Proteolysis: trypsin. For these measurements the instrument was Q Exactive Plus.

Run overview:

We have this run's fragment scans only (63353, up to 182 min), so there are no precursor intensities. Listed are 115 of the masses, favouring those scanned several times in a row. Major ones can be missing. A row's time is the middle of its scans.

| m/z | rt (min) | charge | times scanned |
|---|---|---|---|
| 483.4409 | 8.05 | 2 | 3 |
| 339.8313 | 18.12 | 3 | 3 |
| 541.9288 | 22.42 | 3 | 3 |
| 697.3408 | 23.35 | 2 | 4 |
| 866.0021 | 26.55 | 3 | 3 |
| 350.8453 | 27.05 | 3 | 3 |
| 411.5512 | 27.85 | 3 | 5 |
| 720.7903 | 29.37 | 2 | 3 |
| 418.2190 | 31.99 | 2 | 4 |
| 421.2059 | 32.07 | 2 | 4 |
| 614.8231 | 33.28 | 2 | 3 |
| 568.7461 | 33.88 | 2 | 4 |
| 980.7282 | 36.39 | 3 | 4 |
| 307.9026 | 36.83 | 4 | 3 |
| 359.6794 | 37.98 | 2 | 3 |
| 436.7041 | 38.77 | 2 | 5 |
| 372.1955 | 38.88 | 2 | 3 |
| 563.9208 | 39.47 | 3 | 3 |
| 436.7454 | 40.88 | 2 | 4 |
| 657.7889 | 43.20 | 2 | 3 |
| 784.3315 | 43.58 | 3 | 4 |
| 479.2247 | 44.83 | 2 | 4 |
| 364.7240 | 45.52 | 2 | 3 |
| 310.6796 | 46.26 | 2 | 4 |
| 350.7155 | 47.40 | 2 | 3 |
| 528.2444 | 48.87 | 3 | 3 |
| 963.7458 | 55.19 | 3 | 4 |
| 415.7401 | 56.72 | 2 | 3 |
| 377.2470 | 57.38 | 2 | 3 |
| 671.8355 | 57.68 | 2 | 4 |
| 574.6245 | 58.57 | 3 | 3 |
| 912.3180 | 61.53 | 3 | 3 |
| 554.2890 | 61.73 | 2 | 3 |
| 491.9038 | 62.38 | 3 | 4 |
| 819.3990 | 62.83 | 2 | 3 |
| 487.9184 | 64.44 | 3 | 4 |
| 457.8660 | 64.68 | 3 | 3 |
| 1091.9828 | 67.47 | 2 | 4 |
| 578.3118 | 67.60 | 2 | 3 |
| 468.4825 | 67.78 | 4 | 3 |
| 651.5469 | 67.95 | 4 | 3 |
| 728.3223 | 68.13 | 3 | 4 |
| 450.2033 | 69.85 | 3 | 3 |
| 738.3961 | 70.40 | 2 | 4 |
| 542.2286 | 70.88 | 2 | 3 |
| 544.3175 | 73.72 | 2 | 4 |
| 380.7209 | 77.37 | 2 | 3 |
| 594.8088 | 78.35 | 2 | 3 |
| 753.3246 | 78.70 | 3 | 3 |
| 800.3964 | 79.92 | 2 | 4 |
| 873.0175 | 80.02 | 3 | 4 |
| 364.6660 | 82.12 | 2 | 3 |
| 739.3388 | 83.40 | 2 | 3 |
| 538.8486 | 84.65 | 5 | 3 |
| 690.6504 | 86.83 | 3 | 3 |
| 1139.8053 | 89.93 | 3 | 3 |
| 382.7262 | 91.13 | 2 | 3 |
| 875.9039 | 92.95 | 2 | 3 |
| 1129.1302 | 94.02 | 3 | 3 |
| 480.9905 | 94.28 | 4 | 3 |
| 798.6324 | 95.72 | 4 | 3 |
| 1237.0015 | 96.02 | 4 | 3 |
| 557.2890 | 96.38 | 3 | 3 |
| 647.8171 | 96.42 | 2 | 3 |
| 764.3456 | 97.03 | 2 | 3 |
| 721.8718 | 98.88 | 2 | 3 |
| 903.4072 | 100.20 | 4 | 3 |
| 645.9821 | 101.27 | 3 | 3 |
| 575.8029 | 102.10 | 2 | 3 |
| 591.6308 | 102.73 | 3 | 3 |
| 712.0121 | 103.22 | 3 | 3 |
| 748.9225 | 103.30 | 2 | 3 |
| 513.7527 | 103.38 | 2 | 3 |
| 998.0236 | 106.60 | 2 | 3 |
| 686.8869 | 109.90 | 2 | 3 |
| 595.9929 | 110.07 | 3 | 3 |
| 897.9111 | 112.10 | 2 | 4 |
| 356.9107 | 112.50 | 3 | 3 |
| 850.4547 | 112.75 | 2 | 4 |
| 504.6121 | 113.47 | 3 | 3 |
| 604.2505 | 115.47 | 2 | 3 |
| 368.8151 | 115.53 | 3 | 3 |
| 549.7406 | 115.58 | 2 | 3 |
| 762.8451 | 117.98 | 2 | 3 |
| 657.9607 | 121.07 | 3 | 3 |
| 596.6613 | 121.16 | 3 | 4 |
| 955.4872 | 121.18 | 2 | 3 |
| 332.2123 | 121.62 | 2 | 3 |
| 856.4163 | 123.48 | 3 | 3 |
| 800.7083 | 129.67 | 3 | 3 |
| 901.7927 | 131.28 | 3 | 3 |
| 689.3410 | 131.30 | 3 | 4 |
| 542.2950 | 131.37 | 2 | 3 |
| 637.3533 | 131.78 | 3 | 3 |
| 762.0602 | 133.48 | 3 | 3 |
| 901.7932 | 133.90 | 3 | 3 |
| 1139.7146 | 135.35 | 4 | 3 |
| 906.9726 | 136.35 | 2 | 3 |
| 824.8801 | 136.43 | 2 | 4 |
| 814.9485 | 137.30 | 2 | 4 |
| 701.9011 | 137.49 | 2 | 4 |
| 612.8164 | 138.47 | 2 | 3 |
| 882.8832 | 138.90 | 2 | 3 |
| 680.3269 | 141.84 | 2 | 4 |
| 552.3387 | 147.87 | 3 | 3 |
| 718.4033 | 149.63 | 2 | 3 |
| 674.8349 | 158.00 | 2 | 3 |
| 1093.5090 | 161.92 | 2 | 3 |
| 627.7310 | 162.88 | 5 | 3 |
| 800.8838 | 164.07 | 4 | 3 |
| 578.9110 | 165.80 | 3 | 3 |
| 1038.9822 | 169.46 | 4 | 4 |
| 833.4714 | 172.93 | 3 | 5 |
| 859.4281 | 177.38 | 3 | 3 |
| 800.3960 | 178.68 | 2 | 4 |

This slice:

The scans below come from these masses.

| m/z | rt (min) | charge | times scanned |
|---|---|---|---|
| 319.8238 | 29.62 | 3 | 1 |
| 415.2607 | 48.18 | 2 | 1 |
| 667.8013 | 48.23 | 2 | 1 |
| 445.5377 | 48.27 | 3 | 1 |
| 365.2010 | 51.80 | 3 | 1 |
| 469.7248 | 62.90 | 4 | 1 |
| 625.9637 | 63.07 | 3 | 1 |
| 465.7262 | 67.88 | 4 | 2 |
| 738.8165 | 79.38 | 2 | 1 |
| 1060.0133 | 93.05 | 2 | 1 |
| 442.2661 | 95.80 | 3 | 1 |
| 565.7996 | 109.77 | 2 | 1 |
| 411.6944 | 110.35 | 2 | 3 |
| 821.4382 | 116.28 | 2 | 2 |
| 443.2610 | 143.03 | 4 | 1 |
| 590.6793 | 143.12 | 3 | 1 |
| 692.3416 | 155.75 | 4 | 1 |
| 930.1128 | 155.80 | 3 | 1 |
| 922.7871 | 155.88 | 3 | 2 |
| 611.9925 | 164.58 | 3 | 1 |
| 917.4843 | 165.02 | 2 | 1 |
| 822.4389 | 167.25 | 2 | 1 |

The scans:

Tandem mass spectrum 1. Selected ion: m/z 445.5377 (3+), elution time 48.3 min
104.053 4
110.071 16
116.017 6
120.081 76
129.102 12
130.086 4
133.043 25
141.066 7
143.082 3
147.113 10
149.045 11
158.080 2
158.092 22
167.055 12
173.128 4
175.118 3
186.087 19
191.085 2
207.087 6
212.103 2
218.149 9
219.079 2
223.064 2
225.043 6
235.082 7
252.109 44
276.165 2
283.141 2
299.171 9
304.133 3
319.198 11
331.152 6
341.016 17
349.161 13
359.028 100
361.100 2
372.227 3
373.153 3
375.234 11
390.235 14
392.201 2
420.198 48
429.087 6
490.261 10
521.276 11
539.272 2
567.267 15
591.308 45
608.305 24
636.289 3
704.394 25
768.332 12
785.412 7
Sequence: HNPAFC[Carbamidomethyl]SMATAK
Match confidence: 99%
Matched peaks: M immonium at 104.053, H immonium at 110.071, F immonium at 120.081, y1-H2O+ at 129.102, y1-NH3+ at 130.086, C(cam) immonium at 133.043, y1+ at 147.113, internal-SM-CO at 191.085, internal-NP at 212.103, y2+ at 218.149, internal-SM at 219.079, b2-NH3+ at 235.082, b2+ at 252.109, internal-NPA at 283.141, internal-MAT at 304.133, y3+ at 319.198, b3-H2O+ at 331.152, b3+ at 349.161, y4-H2O+ at 372.227, y4+ at 390.235, a4+ at 392.201, b4+ at 420.198, y5+ at 521.276, a5+ at 539.272, b5+ at 567.267, y6+ at 608.305, y7+ at 768.332

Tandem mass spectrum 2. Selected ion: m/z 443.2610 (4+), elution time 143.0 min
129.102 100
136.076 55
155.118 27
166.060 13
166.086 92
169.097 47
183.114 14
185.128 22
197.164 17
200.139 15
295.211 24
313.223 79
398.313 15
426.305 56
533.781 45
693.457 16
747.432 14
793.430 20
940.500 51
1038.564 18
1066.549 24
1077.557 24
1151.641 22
Sequence: KAILPAVHFNRPFLF
Match confidence: 99%
Matched peaks: y1+ at 166.086, internal-PA at 169.097, b2-NH3+ at 183.114, internal-AI at 185.128, b2+ at 200.139, b3-H2O+ at 295.211, b3+ at 313.223, a4+ at 398.313, b4+ at 426.305, b7+ at 693.457, y6+ at 793.430, y7+ at 940.500, y8+ at 1077.557

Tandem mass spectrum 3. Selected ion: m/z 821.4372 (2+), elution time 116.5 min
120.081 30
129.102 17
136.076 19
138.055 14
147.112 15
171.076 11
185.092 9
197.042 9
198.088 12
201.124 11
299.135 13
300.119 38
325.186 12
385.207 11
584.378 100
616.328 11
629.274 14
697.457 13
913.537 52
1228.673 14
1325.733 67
Sequence: GASTPSDISEIPNIIK
Match confidence: 90%
Matched peaks: y1-H2O+ at 129.102, y1+ at 147.112, internal-PS at 185.092, b3-H2O+ at 198.088, internal-IS at 201.124, b4-H2O+ at 299.135, internal-PSD at 300.119, internal-IPN at 325.186, y5+ at 584.378, internal-PSDISE at 629.274, y6+ at 697.457, y8+ at 913.537, y11+ at 1228.673, y12+ at 1325.733

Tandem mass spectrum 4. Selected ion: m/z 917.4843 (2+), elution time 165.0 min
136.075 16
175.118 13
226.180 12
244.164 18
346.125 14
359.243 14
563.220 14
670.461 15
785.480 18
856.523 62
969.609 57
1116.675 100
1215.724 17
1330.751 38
Sequence: SGETEDVFIADLVVALR
Match confidence: 99%
Matched peaks: y1+ at 175.118, internal-TED at 346.125, y3+ at 359.243, y6+ at 670.461, y7+ at 785.480, y8+ at 856.523, y9+ at 969.609, y10+ at 1116.675, y11+ at 1215.724, y12+ at 1330.751

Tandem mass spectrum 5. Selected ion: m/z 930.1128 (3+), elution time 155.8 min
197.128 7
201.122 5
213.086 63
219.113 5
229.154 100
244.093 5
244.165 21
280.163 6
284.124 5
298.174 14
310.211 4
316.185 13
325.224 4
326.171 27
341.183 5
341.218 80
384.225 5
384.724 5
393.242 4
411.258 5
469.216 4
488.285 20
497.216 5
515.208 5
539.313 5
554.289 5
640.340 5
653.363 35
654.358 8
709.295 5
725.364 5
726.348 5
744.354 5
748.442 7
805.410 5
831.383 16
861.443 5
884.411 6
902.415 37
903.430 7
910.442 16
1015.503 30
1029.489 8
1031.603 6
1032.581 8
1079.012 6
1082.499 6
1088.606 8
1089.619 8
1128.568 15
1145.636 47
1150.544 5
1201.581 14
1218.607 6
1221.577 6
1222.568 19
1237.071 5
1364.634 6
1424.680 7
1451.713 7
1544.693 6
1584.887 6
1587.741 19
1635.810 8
Sequence: STQDTVVTLDALSAYWIASHTTEEK with a sodium ion in place of a proton (+21.982 Da) (unlocalised)
Match confidence: 40%
Matched peaks: b5-H2O+ at 515.208, y6-H2O+ at 726.348, y6+ at 744.354, y7+ at 831.383, y8-H2O+ at 884.411, y8+ at 902.415, y9+ at 1015.503, y18++ at 1029.489, y19++ at 1079.012, b10+ at 1082.499, y20++ at 1128.568, y10+ at 1201.581, y11+ at 1364.634, b14+ at 1424.680, b15+ at 1587.741, y14+ at 1635.810

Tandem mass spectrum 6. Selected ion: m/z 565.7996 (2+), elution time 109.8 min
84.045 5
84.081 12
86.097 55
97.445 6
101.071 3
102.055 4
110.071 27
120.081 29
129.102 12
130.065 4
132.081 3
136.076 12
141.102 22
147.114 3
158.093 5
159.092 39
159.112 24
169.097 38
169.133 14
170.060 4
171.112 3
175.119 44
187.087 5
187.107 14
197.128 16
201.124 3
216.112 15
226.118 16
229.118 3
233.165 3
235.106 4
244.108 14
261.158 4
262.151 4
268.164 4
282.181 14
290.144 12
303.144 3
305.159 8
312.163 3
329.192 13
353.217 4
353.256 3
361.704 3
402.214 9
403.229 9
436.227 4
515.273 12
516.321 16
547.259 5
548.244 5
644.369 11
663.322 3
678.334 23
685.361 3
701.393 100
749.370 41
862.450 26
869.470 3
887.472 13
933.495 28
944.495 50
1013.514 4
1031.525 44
Sequence: VSGWGQLLDR
Match confidence: 99%
Matched peaks: Q-NH3 immonium at 84.045, L/I immonium at 86.097, Q immonium at 101.071, y1-NH3+ at 158.093, W immonium at 159.092, a2+ at 159.112, b2-H2O+ at 169.097, y1+ at 175.119, b2+ at 187.107, internal-LD-CO at 201.124, internal-GW-CO at 216.112, b3-H2O+ at 226.118, internal-LD at 229.118, internal-GW at 244.108, y2+ at 290.144, y3+ at 403.229, y5+ at 644.369, y6+ at 701.393, y7+ at 887.472, y8+ at 944.495, y9-H2O+ at 1013.514, y9+ at 1031.525

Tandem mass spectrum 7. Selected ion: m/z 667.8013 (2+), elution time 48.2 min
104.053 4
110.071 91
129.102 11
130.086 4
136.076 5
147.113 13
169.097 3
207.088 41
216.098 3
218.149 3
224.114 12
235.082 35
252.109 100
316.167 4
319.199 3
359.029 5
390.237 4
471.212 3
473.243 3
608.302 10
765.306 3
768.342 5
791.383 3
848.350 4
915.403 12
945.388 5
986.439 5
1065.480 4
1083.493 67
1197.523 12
The same neutral mass as scan 1, at another charge and at about the same time. The peaks in common include scan 1's b2+, y1+, y2+, y3+, y4+, y6+ and y7+.
Sequence: HNPAFC[Carbamidomethyl]SMATAK
Match confidence: 99%
Matched peaks: M immonium at 104.053, H immonium at 110.071, y1-H2O+ at 129.102, y1-NH3+ at 130.086, y1+ at 147.113, internal-PA at 169.097, y2+ at 218.149, a2+ at 224.114, b2-NH3+ at 235.082, b2+ at 252.109, internal-PAF at 316.167, y3+ at 319.199, y4+ at 390.237, y6+ at 608.302, y7+ at 768.342, y8+ at 915.403, b8+ at 945.388, y9+ at 986.439, y10-H2O+ at 1065.480, y10+ at 1083.493, y11+ at 1197.523

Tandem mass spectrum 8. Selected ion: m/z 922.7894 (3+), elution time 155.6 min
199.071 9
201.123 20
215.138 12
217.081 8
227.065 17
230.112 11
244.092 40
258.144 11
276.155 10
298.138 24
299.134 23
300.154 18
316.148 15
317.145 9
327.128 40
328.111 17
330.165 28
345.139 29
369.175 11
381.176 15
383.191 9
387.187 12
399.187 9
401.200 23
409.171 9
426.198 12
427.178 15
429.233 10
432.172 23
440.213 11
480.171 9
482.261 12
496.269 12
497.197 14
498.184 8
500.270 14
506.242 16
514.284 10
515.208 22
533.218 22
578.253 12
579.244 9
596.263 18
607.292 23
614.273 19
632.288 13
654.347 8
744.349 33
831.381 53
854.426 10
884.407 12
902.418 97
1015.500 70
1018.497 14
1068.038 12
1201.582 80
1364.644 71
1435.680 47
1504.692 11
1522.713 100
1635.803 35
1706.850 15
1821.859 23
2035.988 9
Sequence: STQDTVVTLDALSAYWIASHTTEEK
Match confidence: 99%
Matched peaks: internal-DT-H2O at 199.071, internal-TV at 201.123, internal-TL at 215.138, internal-DT at 217.081, internal-TQ at 230.112, internal-QD at 244.092, y2-H2O+ at 258.144, y2+ at 276.155, internal-DTV-H2O at 298.138, b3-H2O+ at 299.134, internal-LDA at 300.154, internal-DTV at 316.148, b3+ at 317.145, internal-TQD-H2O at 327.128, internal-TLD at 330.165, internal-TQD at 345.139, y3-H2O+ at 387.187, internal-TLDA at 401.200, internal-VTLD at 429.233, b4+ at 432.172, y4+ at 506.242, b5-H2O+ at 515.208, b5+ at 533.218, y5+ at 607.292, b6-H2O+ at 614.273, b6+ at 632.288, y6+ at 744.349, y7+ at 831.381, y8-H2O+ at 884.407, y8+ at 902.418, y9+ at 1015.500, y18++ at 1018.497, y19++ at 1068.038, y10+ at 1201.582, y11+ at 1364.644, y12+ at 1435.680, y13-H2O+ at 1504.692, y13+ at 1522.713, y14+ at 1635.803, y16+ at 1821.859, y18+ at 2035.988

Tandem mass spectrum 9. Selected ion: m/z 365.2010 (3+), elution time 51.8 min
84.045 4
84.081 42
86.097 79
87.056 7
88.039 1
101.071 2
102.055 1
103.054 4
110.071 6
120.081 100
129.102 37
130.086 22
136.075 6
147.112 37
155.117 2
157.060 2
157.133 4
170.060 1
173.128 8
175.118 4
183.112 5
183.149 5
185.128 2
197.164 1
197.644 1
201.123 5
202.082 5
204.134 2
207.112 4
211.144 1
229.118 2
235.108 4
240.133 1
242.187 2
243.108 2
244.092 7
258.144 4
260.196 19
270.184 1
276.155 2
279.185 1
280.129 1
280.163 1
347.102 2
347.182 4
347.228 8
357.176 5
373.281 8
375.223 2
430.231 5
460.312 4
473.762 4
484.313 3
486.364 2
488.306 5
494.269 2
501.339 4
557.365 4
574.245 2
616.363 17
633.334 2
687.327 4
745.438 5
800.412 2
Sequence: FSNEKDLLK
Match confidence: 98%
Matched peaks: E-H2O immonium at 84.045, K-NH3 immonium at 84.081, L/I immonium at 86.097, N immonium at 87.056, D immonium at 88.039, E immonium at 102.055, F immonium at 120.081, y1-H2O+ at 129.102, y1-NH3+ at 130.086, y1+ at 147.112, internal-DL-CO at 201.123, internal-SN at 202.082, a2+ at 207.112, internal-DL at 229.118, b2+ at 235.108, internal-EK-H2O at 240.133, y2-H2O+ at 242.187, internal-NE at 244.092, internal-EK at 258.144, y2+ at 260.196, y3+ at 373.281, y8++ at 473.762, y4+ at 488.306, y6+ at 745.438

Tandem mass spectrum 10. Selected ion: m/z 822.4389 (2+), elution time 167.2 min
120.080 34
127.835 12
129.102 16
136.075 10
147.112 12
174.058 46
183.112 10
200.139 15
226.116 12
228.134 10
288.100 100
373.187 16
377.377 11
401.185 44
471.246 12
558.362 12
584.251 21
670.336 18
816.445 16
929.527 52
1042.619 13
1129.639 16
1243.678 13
Sequence: [Acetyl]-MNINSIIEEVQAIK
Match confidence: 99%
Matched peaks: y1-H2O+ at 129.102, y1+ at 147.112, b1+ at 174.058, internal-NI-CO at 200.139, internal-NI at 228.134, b2+ at 288.100, a3+ at 373.187, b3+ at 401.185, internal-IEEV at 471.246, y5+ at 558.362, b5-H2O+ at 584.251, y7+ at 816.445, y8+ at 929.527, y9+ at 1042.619, y10+ at 1129.639, y11+ at 1243.678

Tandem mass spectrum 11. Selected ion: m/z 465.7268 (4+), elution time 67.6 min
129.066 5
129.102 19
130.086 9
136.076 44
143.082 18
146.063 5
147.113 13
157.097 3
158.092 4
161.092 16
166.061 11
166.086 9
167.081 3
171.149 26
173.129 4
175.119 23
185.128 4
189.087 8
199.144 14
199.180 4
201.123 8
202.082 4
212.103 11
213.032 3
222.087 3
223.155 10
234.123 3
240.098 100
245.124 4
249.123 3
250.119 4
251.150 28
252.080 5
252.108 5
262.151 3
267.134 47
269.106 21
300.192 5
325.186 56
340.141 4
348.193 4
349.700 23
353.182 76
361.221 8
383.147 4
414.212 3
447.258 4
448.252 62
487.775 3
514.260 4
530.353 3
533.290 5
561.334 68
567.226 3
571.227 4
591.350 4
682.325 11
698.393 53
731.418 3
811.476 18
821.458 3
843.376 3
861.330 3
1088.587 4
Sequence: STMHNSNNYLHLSVSR
Match confidence: 99%
Matched peaks: Y immonium at 136.076, y1-NH3+ at 158.092, a2+ at 161.092, y1+ at 175.119, b2+ at 189.087, y2-NH3+ at 245.124, y2+ at 262.151, internal-LSV at 300.192, y6++ at 349.700, y3+ at 361.221, internal-MHN at 383.147, internal-YLH at 414.212, y4+ at 448.252, y8++ at 487.775, y13+++ at 514.260, y5+ at 561.334, b5+ at 571.227, y6+ at 698.393, y7+ at 811.476, b15++ at 843.376, y9+ at 1088.587

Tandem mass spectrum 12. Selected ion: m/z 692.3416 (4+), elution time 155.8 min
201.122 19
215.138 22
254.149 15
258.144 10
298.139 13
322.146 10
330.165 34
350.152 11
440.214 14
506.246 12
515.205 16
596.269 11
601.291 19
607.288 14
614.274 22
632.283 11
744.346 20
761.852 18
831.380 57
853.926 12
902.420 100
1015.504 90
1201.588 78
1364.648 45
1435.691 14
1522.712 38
The same neutral mass as scan 8, in a different charge state and at about the same time. Recurring here: that scan's y6+, y7+, y8+, y9+, y10+, y11+, y12+ and y13+.
Sequence: STQDTVVTLDALSAYWIASHTTEEK
Match confidence: 99%
Matched peaks: internal-TV at 201.122, internal-TL at 215.138, y2-H2O+ at 258.144, internal-TLD at 330.165, internal-YW at 350.152, y4+ at 506.246, b5-H2O+ at 515.205, y10++ at 601.291, y5+ at 607.288, b6-H2O+ at 614.274, b6+ at 632.283, y6+ at 744.346, y13++ at 761.852, y7+ at 831.380, y15++ at 853.926, y8+ at 902.420, y9+ at 1015.504, y10+ at 1201.588, y11+ at 1364.648, y12+ at 1435.691, y13+ at 1522.712

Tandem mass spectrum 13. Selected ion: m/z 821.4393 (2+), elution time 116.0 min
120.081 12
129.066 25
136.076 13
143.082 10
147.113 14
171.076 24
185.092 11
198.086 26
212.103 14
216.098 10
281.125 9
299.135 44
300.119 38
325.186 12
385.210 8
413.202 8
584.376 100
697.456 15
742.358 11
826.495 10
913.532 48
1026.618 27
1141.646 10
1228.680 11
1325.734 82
Same precursor as scan 3. The peaks in common include that scan's y1+, y5+, y6+, y8+, y11+ and y12+.
Sequence: GASTPSDISEIPNIIK
Match confidence: 99%
Matched peaks: b2+ at 129.066, y1+ at 147.113, internal-PS at 185.092, b3-H2O+ at 198.086, internal-PN at 212.103, b3+ at 216.098, b4-H2O+ at 299.135, internal-PSD at 300.119, internal-IPN at 325.186, internal-PSDI at 413.202, y5+ at 584.376, y6+ at 697.456, y7+ at 826.495, y8+ at 913.532, y9+ at 1026.618, y10+ at 1141.646, y11+ at 1228.680, y12+ at 1325.734

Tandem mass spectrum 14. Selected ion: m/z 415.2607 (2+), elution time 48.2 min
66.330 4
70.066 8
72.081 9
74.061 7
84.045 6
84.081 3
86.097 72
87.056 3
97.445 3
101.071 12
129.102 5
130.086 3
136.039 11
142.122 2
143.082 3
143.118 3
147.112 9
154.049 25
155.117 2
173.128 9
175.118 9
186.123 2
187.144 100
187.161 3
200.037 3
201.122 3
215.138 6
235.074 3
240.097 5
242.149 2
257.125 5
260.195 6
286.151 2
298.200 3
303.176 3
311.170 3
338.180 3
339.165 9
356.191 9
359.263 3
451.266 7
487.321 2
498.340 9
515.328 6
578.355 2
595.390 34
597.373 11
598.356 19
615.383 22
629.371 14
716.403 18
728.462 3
Sequence: TIQNLIK
Match confidence: 80%
Matched peaks: a1+ at 74.061, Q-NH3 immonium at 84.045, K-NH3 immonium at 84.081, L/I immonium at 86.097, N immonium at 87.056, Q immonium at 101.071, y1-H2O+ at 129.102, y1-NH3+ at 130.086, y1+ at 147.112, a2+ at 187.144, b2+ at 215.138, internal-IQ at 242.149, y2+ at 260.195, internal-IQN at 356.191, y4+ at 487.321, y5-NH3+ at 598.356, y5+ at 615.383, y6+ at 728.462

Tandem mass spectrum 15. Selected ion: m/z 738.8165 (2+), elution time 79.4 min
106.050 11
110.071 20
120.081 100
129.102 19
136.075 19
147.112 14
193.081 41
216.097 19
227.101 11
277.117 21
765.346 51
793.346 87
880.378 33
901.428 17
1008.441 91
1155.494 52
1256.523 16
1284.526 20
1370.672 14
Sequence: DSGRDYVSQFESS
Match confidence: 99%
Matched peaks: y1+ at 106.050, F immonium at 120.081, Y immonium at 136.075, y2+ at 193.081, internal-SQ at 216.097, internal-FE at 277.117, y7-H2O+ at 765.346, b7+ at 793.346, b8+ at 880.378, b9+ at 1008.441, b10+ at 1155.494

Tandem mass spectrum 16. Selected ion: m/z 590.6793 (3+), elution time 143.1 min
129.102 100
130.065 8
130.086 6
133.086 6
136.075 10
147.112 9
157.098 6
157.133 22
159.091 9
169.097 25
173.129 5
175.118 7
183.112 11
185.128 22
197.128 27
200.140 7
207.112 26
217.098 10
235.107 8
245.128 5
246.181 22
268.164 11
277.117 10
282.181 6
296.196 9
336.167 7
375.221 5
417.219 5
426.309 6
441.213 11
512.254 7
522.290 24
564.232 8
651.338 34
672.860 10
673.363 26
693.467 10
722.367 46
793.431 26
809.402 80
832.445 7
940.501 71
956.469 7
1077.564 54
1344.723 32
The same neutral mass as scan 2, at another charge and at about the same time. Recurring here: that scan's b2+, b4+, b7+, y6+, y7+ and y8+.
Sequence: KAILPAVHFNRPFLF
Match confidence: 90%
Matched peaks: b2-NH3+ at 183.112, b2+ at 200.140, internal-PAV at 268.164, internal-LPA at 282.181, b3-NH3+ at 296.196, b4+ at 426.309, y11++ at 672.860, b7+ at 693.467, y6+ at 793.431, y7+ at 940.501, y8+ at 1077.564, y11+ at 1344.723

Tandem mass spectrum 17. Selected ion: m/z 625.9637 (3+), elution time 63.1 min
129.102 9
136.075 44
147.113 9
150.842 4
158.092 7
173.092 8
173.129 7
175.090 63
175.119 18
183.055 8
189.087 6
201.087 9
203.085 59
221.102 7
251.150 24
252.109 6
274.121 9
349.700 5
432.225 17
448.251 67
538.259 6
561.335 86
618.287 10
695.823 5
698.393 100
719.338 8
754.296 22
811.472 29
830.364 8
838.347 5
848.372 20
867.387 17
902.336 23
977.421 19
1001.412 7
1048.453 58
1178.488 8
Against scan 11, this peptide measures about 15.99 Da heavier. Shared peaks include that scan's b2+, y1+, y4+, y5+, y6+, y6++ and y7+.
Sequence: STM[Oxidation]HNSNNYLHLSVSR
Match confidence: 80%
Competing matches: STMH[Oxidation]NSNNYLHLSVSR, 10%
Same sequence; the site is what is uncertain.
Matched peaks (best match): Y immonium at 136.075, y1-NH3+ at 158.092, y1+ at 175.119, b2+ at 189.087, internal-LH at 251.150, internal-HN at 252.109, y6++ at 349.700, y4+ at 448.251, y5+ at 561.335, y6+ at 698.393, y7+ at 811.472, b8-CH4SO+ at 838.347, b8+ at 902.336, b9-CH4SO+ at 1001.412, b10+ at 1178.488

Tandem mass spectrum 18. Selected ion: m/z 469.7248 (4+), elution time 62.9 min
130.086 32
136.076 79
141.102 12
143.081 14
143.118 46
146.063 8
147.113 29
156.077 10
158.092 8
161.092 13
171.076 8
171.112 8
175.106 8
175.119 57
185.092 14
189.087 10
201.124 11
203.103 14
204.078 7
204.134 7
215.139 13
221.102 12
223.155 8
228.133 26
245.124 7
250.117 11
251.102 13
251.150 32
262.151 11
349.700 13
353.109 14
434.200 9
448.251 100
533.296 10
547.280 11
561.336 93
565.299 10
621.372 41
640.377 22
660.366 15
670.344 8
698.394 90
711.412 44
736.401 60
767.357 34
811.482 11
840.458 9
Relative to scan 11, the neutral mass is about 15.99 Da heavier. Recurring here: scan 11's b2+, y1+, y2+, y4+, y5+, y6+, y6++ and y7+.
Sequence: STM[Oxidation]HNSNNYLHLSVSR
Match confidence: 75%
Competing matches: STMH[Oxidation]NSNNYLHLSVSR, 10%
Same sequence; the site is what is uncertain.
Matched peaks (best match): Y immonium at 136.076, y1-NH3+ at 158.092, a2+ at 161.092, b2-H2O+ at 171.076, y1+ at 175.119, b2+ at 189.087, internal-LS at 201.124, internal-LH-CO at 223.155, y2-NH3+ at 245.124, internal-LH at 251.150, y2+ at 262.151, y6++ at 349.700, y4+ at 448.251, y5+ at 561.336, y6+ at 698.394, y7+ at 811.482

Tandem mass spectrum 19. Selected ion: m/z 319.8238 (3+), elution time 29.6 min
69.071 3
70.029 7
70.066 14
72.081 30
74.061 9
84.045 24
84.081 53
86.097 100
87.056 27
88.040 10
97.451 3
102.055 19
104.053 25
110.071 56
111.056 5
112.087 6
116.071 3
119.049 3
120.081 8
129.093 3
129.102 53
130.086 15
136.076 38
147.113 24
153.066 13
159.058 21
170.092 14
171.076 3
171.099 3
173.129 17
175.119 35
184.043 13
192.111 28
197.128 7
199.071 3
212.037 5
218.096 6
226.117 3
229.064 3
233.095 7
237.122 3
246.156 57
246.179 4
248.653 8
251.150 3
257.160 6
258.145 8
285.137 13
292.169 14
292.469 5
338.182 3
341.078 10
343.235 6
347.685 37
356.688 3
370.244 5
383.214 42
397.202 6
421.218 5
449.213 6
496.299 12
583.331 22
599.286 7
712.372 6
Sequence: NMESLHAR
Match confidence: 99%
Matched peaks: E-H2O immonium at 84.045, L/I immonium at 86.097, a1+ at 87.056, E immonium at 102.055, M immonium at 104.053, H immonium at 110.071, R-NH3 immonium at 112.087, y1+ at 175.119, y3++ at 192.111, a2+ at 218.096, b2-NH3+ at 229.064, y2+ at 246.156, y4++ at 248.653, internal-LH at 251.150, y5++ at 292.169, internal-SLH at 338.182, y6-H2O++ at 347.685, y6++ at 356.688, y3+ at 383.214, y4+ at 496.299, y5+ at 583.331, y6+ at 712.372

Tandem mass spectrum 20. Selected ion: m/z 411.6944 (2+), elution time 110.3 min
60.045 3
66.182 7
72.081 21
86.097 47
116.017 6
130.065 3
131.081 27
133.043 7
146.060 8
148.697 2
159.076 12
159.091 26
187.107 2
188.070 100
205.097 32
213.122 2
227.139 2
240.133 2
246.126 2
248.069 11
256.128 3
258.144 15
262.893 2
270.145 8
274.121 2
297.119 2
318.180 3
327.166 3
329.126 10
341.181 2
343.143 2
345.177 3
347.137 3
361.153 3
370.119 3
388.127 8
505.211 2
Sequence: SAVSC[Carbamidomethyl]LW
Match confidence: 95%
Matched peaks: a1+ at 60.045, V immonium at 72.081, L/I immonium at 86.097, a2+ at 131.081, C(cam) immonium at 133.043, b2+ at 159.076, W immonium at 159.091, internal-VS at 187.107, y1+ at 205.097, b3-H2O+ at 240.133, internal-C[Carbamidomethyl]L-CO at 246.126, internal-SC[Carbamidomethyl] at 248.069, b3+ at 258.144, internal-C[Carbamidomethyl]L at 274.121, y2+ at 318.180, b4-H2O+ at 327.166, internal-VSC[Carbamidomethyl]-H2O at 329.126, internal-SC[Carbamidomethyl]L-H2O at 343.143, b4+ at 345.177, internal-VSC[Carbamidomethyl] at 347.137, internal-SC[Carbamidomethyl]L at 361.153, b5+ at 505.211

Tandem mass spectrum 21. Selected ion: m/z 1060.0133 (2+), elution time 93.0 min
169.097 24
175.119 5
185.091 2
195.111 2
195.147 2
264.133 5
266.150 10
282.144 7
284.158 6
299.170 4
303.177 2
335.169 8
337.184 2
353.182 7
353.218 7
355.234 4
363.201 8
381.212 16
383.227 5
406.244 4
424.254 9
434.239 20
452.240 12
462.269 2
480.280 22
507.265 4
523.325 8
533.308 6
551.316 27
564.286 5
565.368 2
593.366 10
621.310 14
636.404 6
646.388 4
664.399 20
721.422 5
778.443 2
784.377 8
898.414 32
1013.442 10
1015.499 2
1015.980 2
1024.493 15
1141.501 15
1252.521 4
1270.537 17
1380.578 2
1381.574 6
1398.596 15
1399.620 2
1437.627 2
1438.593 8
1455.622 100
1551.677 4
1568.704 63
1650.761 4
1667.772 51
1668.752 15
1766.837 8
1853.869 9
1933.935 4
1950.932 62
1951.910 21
Sequence: APPSVVLGQEQDNYGGGFQR
Match confidence: 75%
Matched peaks: b2+ at 169.097, y1+ at 175.119, internal-PS at 185.091, internal-PP at 195.111, internal-PPS-H2O at 264.133, b3+ at 266.150, internal-PPS at 282.144, internal-PSV at 284.158, internal-LGQ at 299.170, y2+ at 303.177, b4-H2O+ at 335.169, b4+ at 353.182, internal-PPSV at 381.212, internal-PSVV at 383.227, b5-H2O+ at 434.239, internal-PPSVV at 480.280, y4+ at 507.265, a6+ at 523.325, b6-H2O+ at 533.308, b6+ at 551.316, y5+ at 564.286, internal-PPSVVL at 593.366, y6+ at 621.310, a7+ at 636.404, b7-H2O+ at 646.388, b7+ at 664.399, b8+ at 721.422, y7+ at 784.377, y8+ at 898.414, y9+ at 1013.442, y19-H2O++ at 1015.499, y19-NH3++ at 1015.980, y19++ at 1024.493, y10+ at 1141.501, y11-H2O+ at 1252.521, y11+ at 1270.537, y12-H2O+ at 1380.578, y12-NH3+ at 1381.574, y12+ at 1398.596, y13-NH3+ at 1438.593, y13+ at 1455.622, y14-NH3+ at 1551.677, y14+ at 1568.704, y15-NH3+ at 1650.761, y15+ at 1667.772, y16+ at 1766.837, y17+ at 1853.869, y18+ at 1950.932

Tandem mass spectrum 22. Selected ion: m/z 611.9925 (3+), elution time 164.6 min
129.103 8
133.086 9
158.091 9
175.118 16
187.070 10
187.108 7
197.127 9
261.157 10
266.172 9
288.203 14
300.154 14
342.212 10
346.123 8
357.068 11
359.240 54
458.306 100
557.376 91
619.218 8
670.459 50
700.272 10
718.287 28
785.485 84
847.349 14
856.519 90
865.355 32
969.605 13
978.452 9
Same neutral mass as scan 4, at another charge and at about the same time. The peaks in common include that scan's y1+, y3+, y6+, y7+, y8+ and y9+.
Sequence: SGETEDVFIADLVVALR
Match confidence: 99%
Matched peaks: y1-NH3+ at 158.091, y1+ at 175.118, internal-GE at 187.070, internal-FI at 261.157, y2+ at 288.203, internal-IAD at 300.154, y3-NH3+ at 342.212, internal-TED at 346.123, y3+ at 359.240, y4+ at 458.306, y5+ at 557.376, b6+ at 619.218, y6+ at 670.459, b7-H2O+ at 700.272, b7+ at 718.287, y7+ at 785.485, b8-H2O+ at 847.349, y8+ at 856.519, b8+ at 865.355, y9+ at 969.605

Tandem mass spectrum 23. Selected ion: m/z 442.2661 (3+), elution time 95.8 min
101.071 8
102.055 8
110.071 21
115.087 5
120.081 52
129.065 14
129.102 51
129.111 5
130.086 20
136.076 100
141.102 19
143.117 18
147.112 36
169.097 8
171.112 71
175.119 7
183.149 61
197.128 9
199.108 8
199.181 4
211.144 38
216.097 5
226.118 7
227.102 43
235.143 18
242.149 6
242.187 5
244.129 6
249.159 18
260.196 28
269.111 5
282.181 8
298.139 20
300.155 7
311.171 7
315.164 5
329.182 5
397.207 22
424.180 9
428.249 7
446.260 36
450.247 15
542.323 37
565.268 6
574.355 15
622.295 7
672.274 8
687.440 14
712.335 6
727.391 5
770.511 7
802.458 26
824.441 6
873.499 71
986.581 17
Sequence: LGAPLADIKGELK
Match confidence: 99%
Matched peaks: E immonium at 102.055, y1-H2O+ at 129.102, y1-NH3+ at 130.086, a2+ at 143.117, y1+ at 147.112, b2+ at 171.112, internal-GAP at 226.118, b3+ at 242.149, y2-H2O+ at 242.187, y2+ at 260.196, internal-APL at 282.181, internal-LAD at 300.155, internal-KGE at 315.164, internal-PLAD at 397.207, y4-H2O+ at 428.249, y4+ at 446.260, y10++ at 542.323, y5+ at 574.355, y6+ at 687.440, y7+ at 802.458, y8+ at 873.499, y9+ at 986.581

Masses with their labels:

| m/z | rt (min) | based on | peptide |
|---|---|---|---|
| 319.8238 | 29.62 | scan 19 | NMESLHAR |
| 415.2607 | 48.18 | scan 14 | TIQNLIK (uncertain) |
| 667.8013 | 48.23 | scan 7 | HNPAFC[Carbamidomethyl]SMATAK |
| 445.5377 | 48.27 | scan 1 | HNPAFC[Carbamidomethyl]SMATAK |
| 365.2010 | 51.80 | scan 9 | FSNEKDLLK |
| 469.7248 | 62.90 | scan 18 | STM[Oxidation]HNSNNYLHLSVSR (site uncertain) |
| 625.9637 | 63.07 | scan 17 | STM[Oxidation]HNSNNYLHLSVSR (site uncertain) |
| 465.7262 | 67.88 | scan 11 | STMHNSNNYLHLSVSR |
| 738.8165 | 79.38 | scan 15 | DSGRDYVSQFESS |
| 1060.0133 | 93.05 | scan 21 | APPSVVLGQEQDNYGGGFQR (uncertain) |
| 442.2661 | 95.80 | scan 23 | LGAPLADIKGELK |
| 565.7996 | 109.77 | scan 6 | VSGWGQLLDR |
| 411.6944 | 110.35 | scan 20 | SAVSC[Carbamidomethyl]LW |
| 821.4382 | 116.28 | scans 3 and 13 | GASTPSDISEIPNIIK |
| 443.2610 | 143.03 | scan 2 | KAILPAVHFNRPFLF |
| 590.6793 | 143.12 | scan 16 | KAILPAVHFNRPFLF |
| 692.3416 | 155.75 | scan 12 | STQDTVVTLDALSAYWIASHTTEEK |
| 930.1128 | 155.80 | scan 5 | STQDTVVTLDALSAYWIASHTTEEK, carrying a sodium ion in place of a proton (+21.982 Da) at an undetermined site (only a guess) |
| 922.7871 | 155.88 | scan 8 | STQDTVVTLDALSAYWIASHTTEEK |
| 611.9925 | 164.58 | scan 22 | SGETEDVFIADLVVALR |
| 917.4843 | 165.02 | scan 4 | SGETEDVFIADLVVALR |
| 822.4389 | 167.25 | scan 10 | [Acetyl]-MNINSIIEEVQAIK |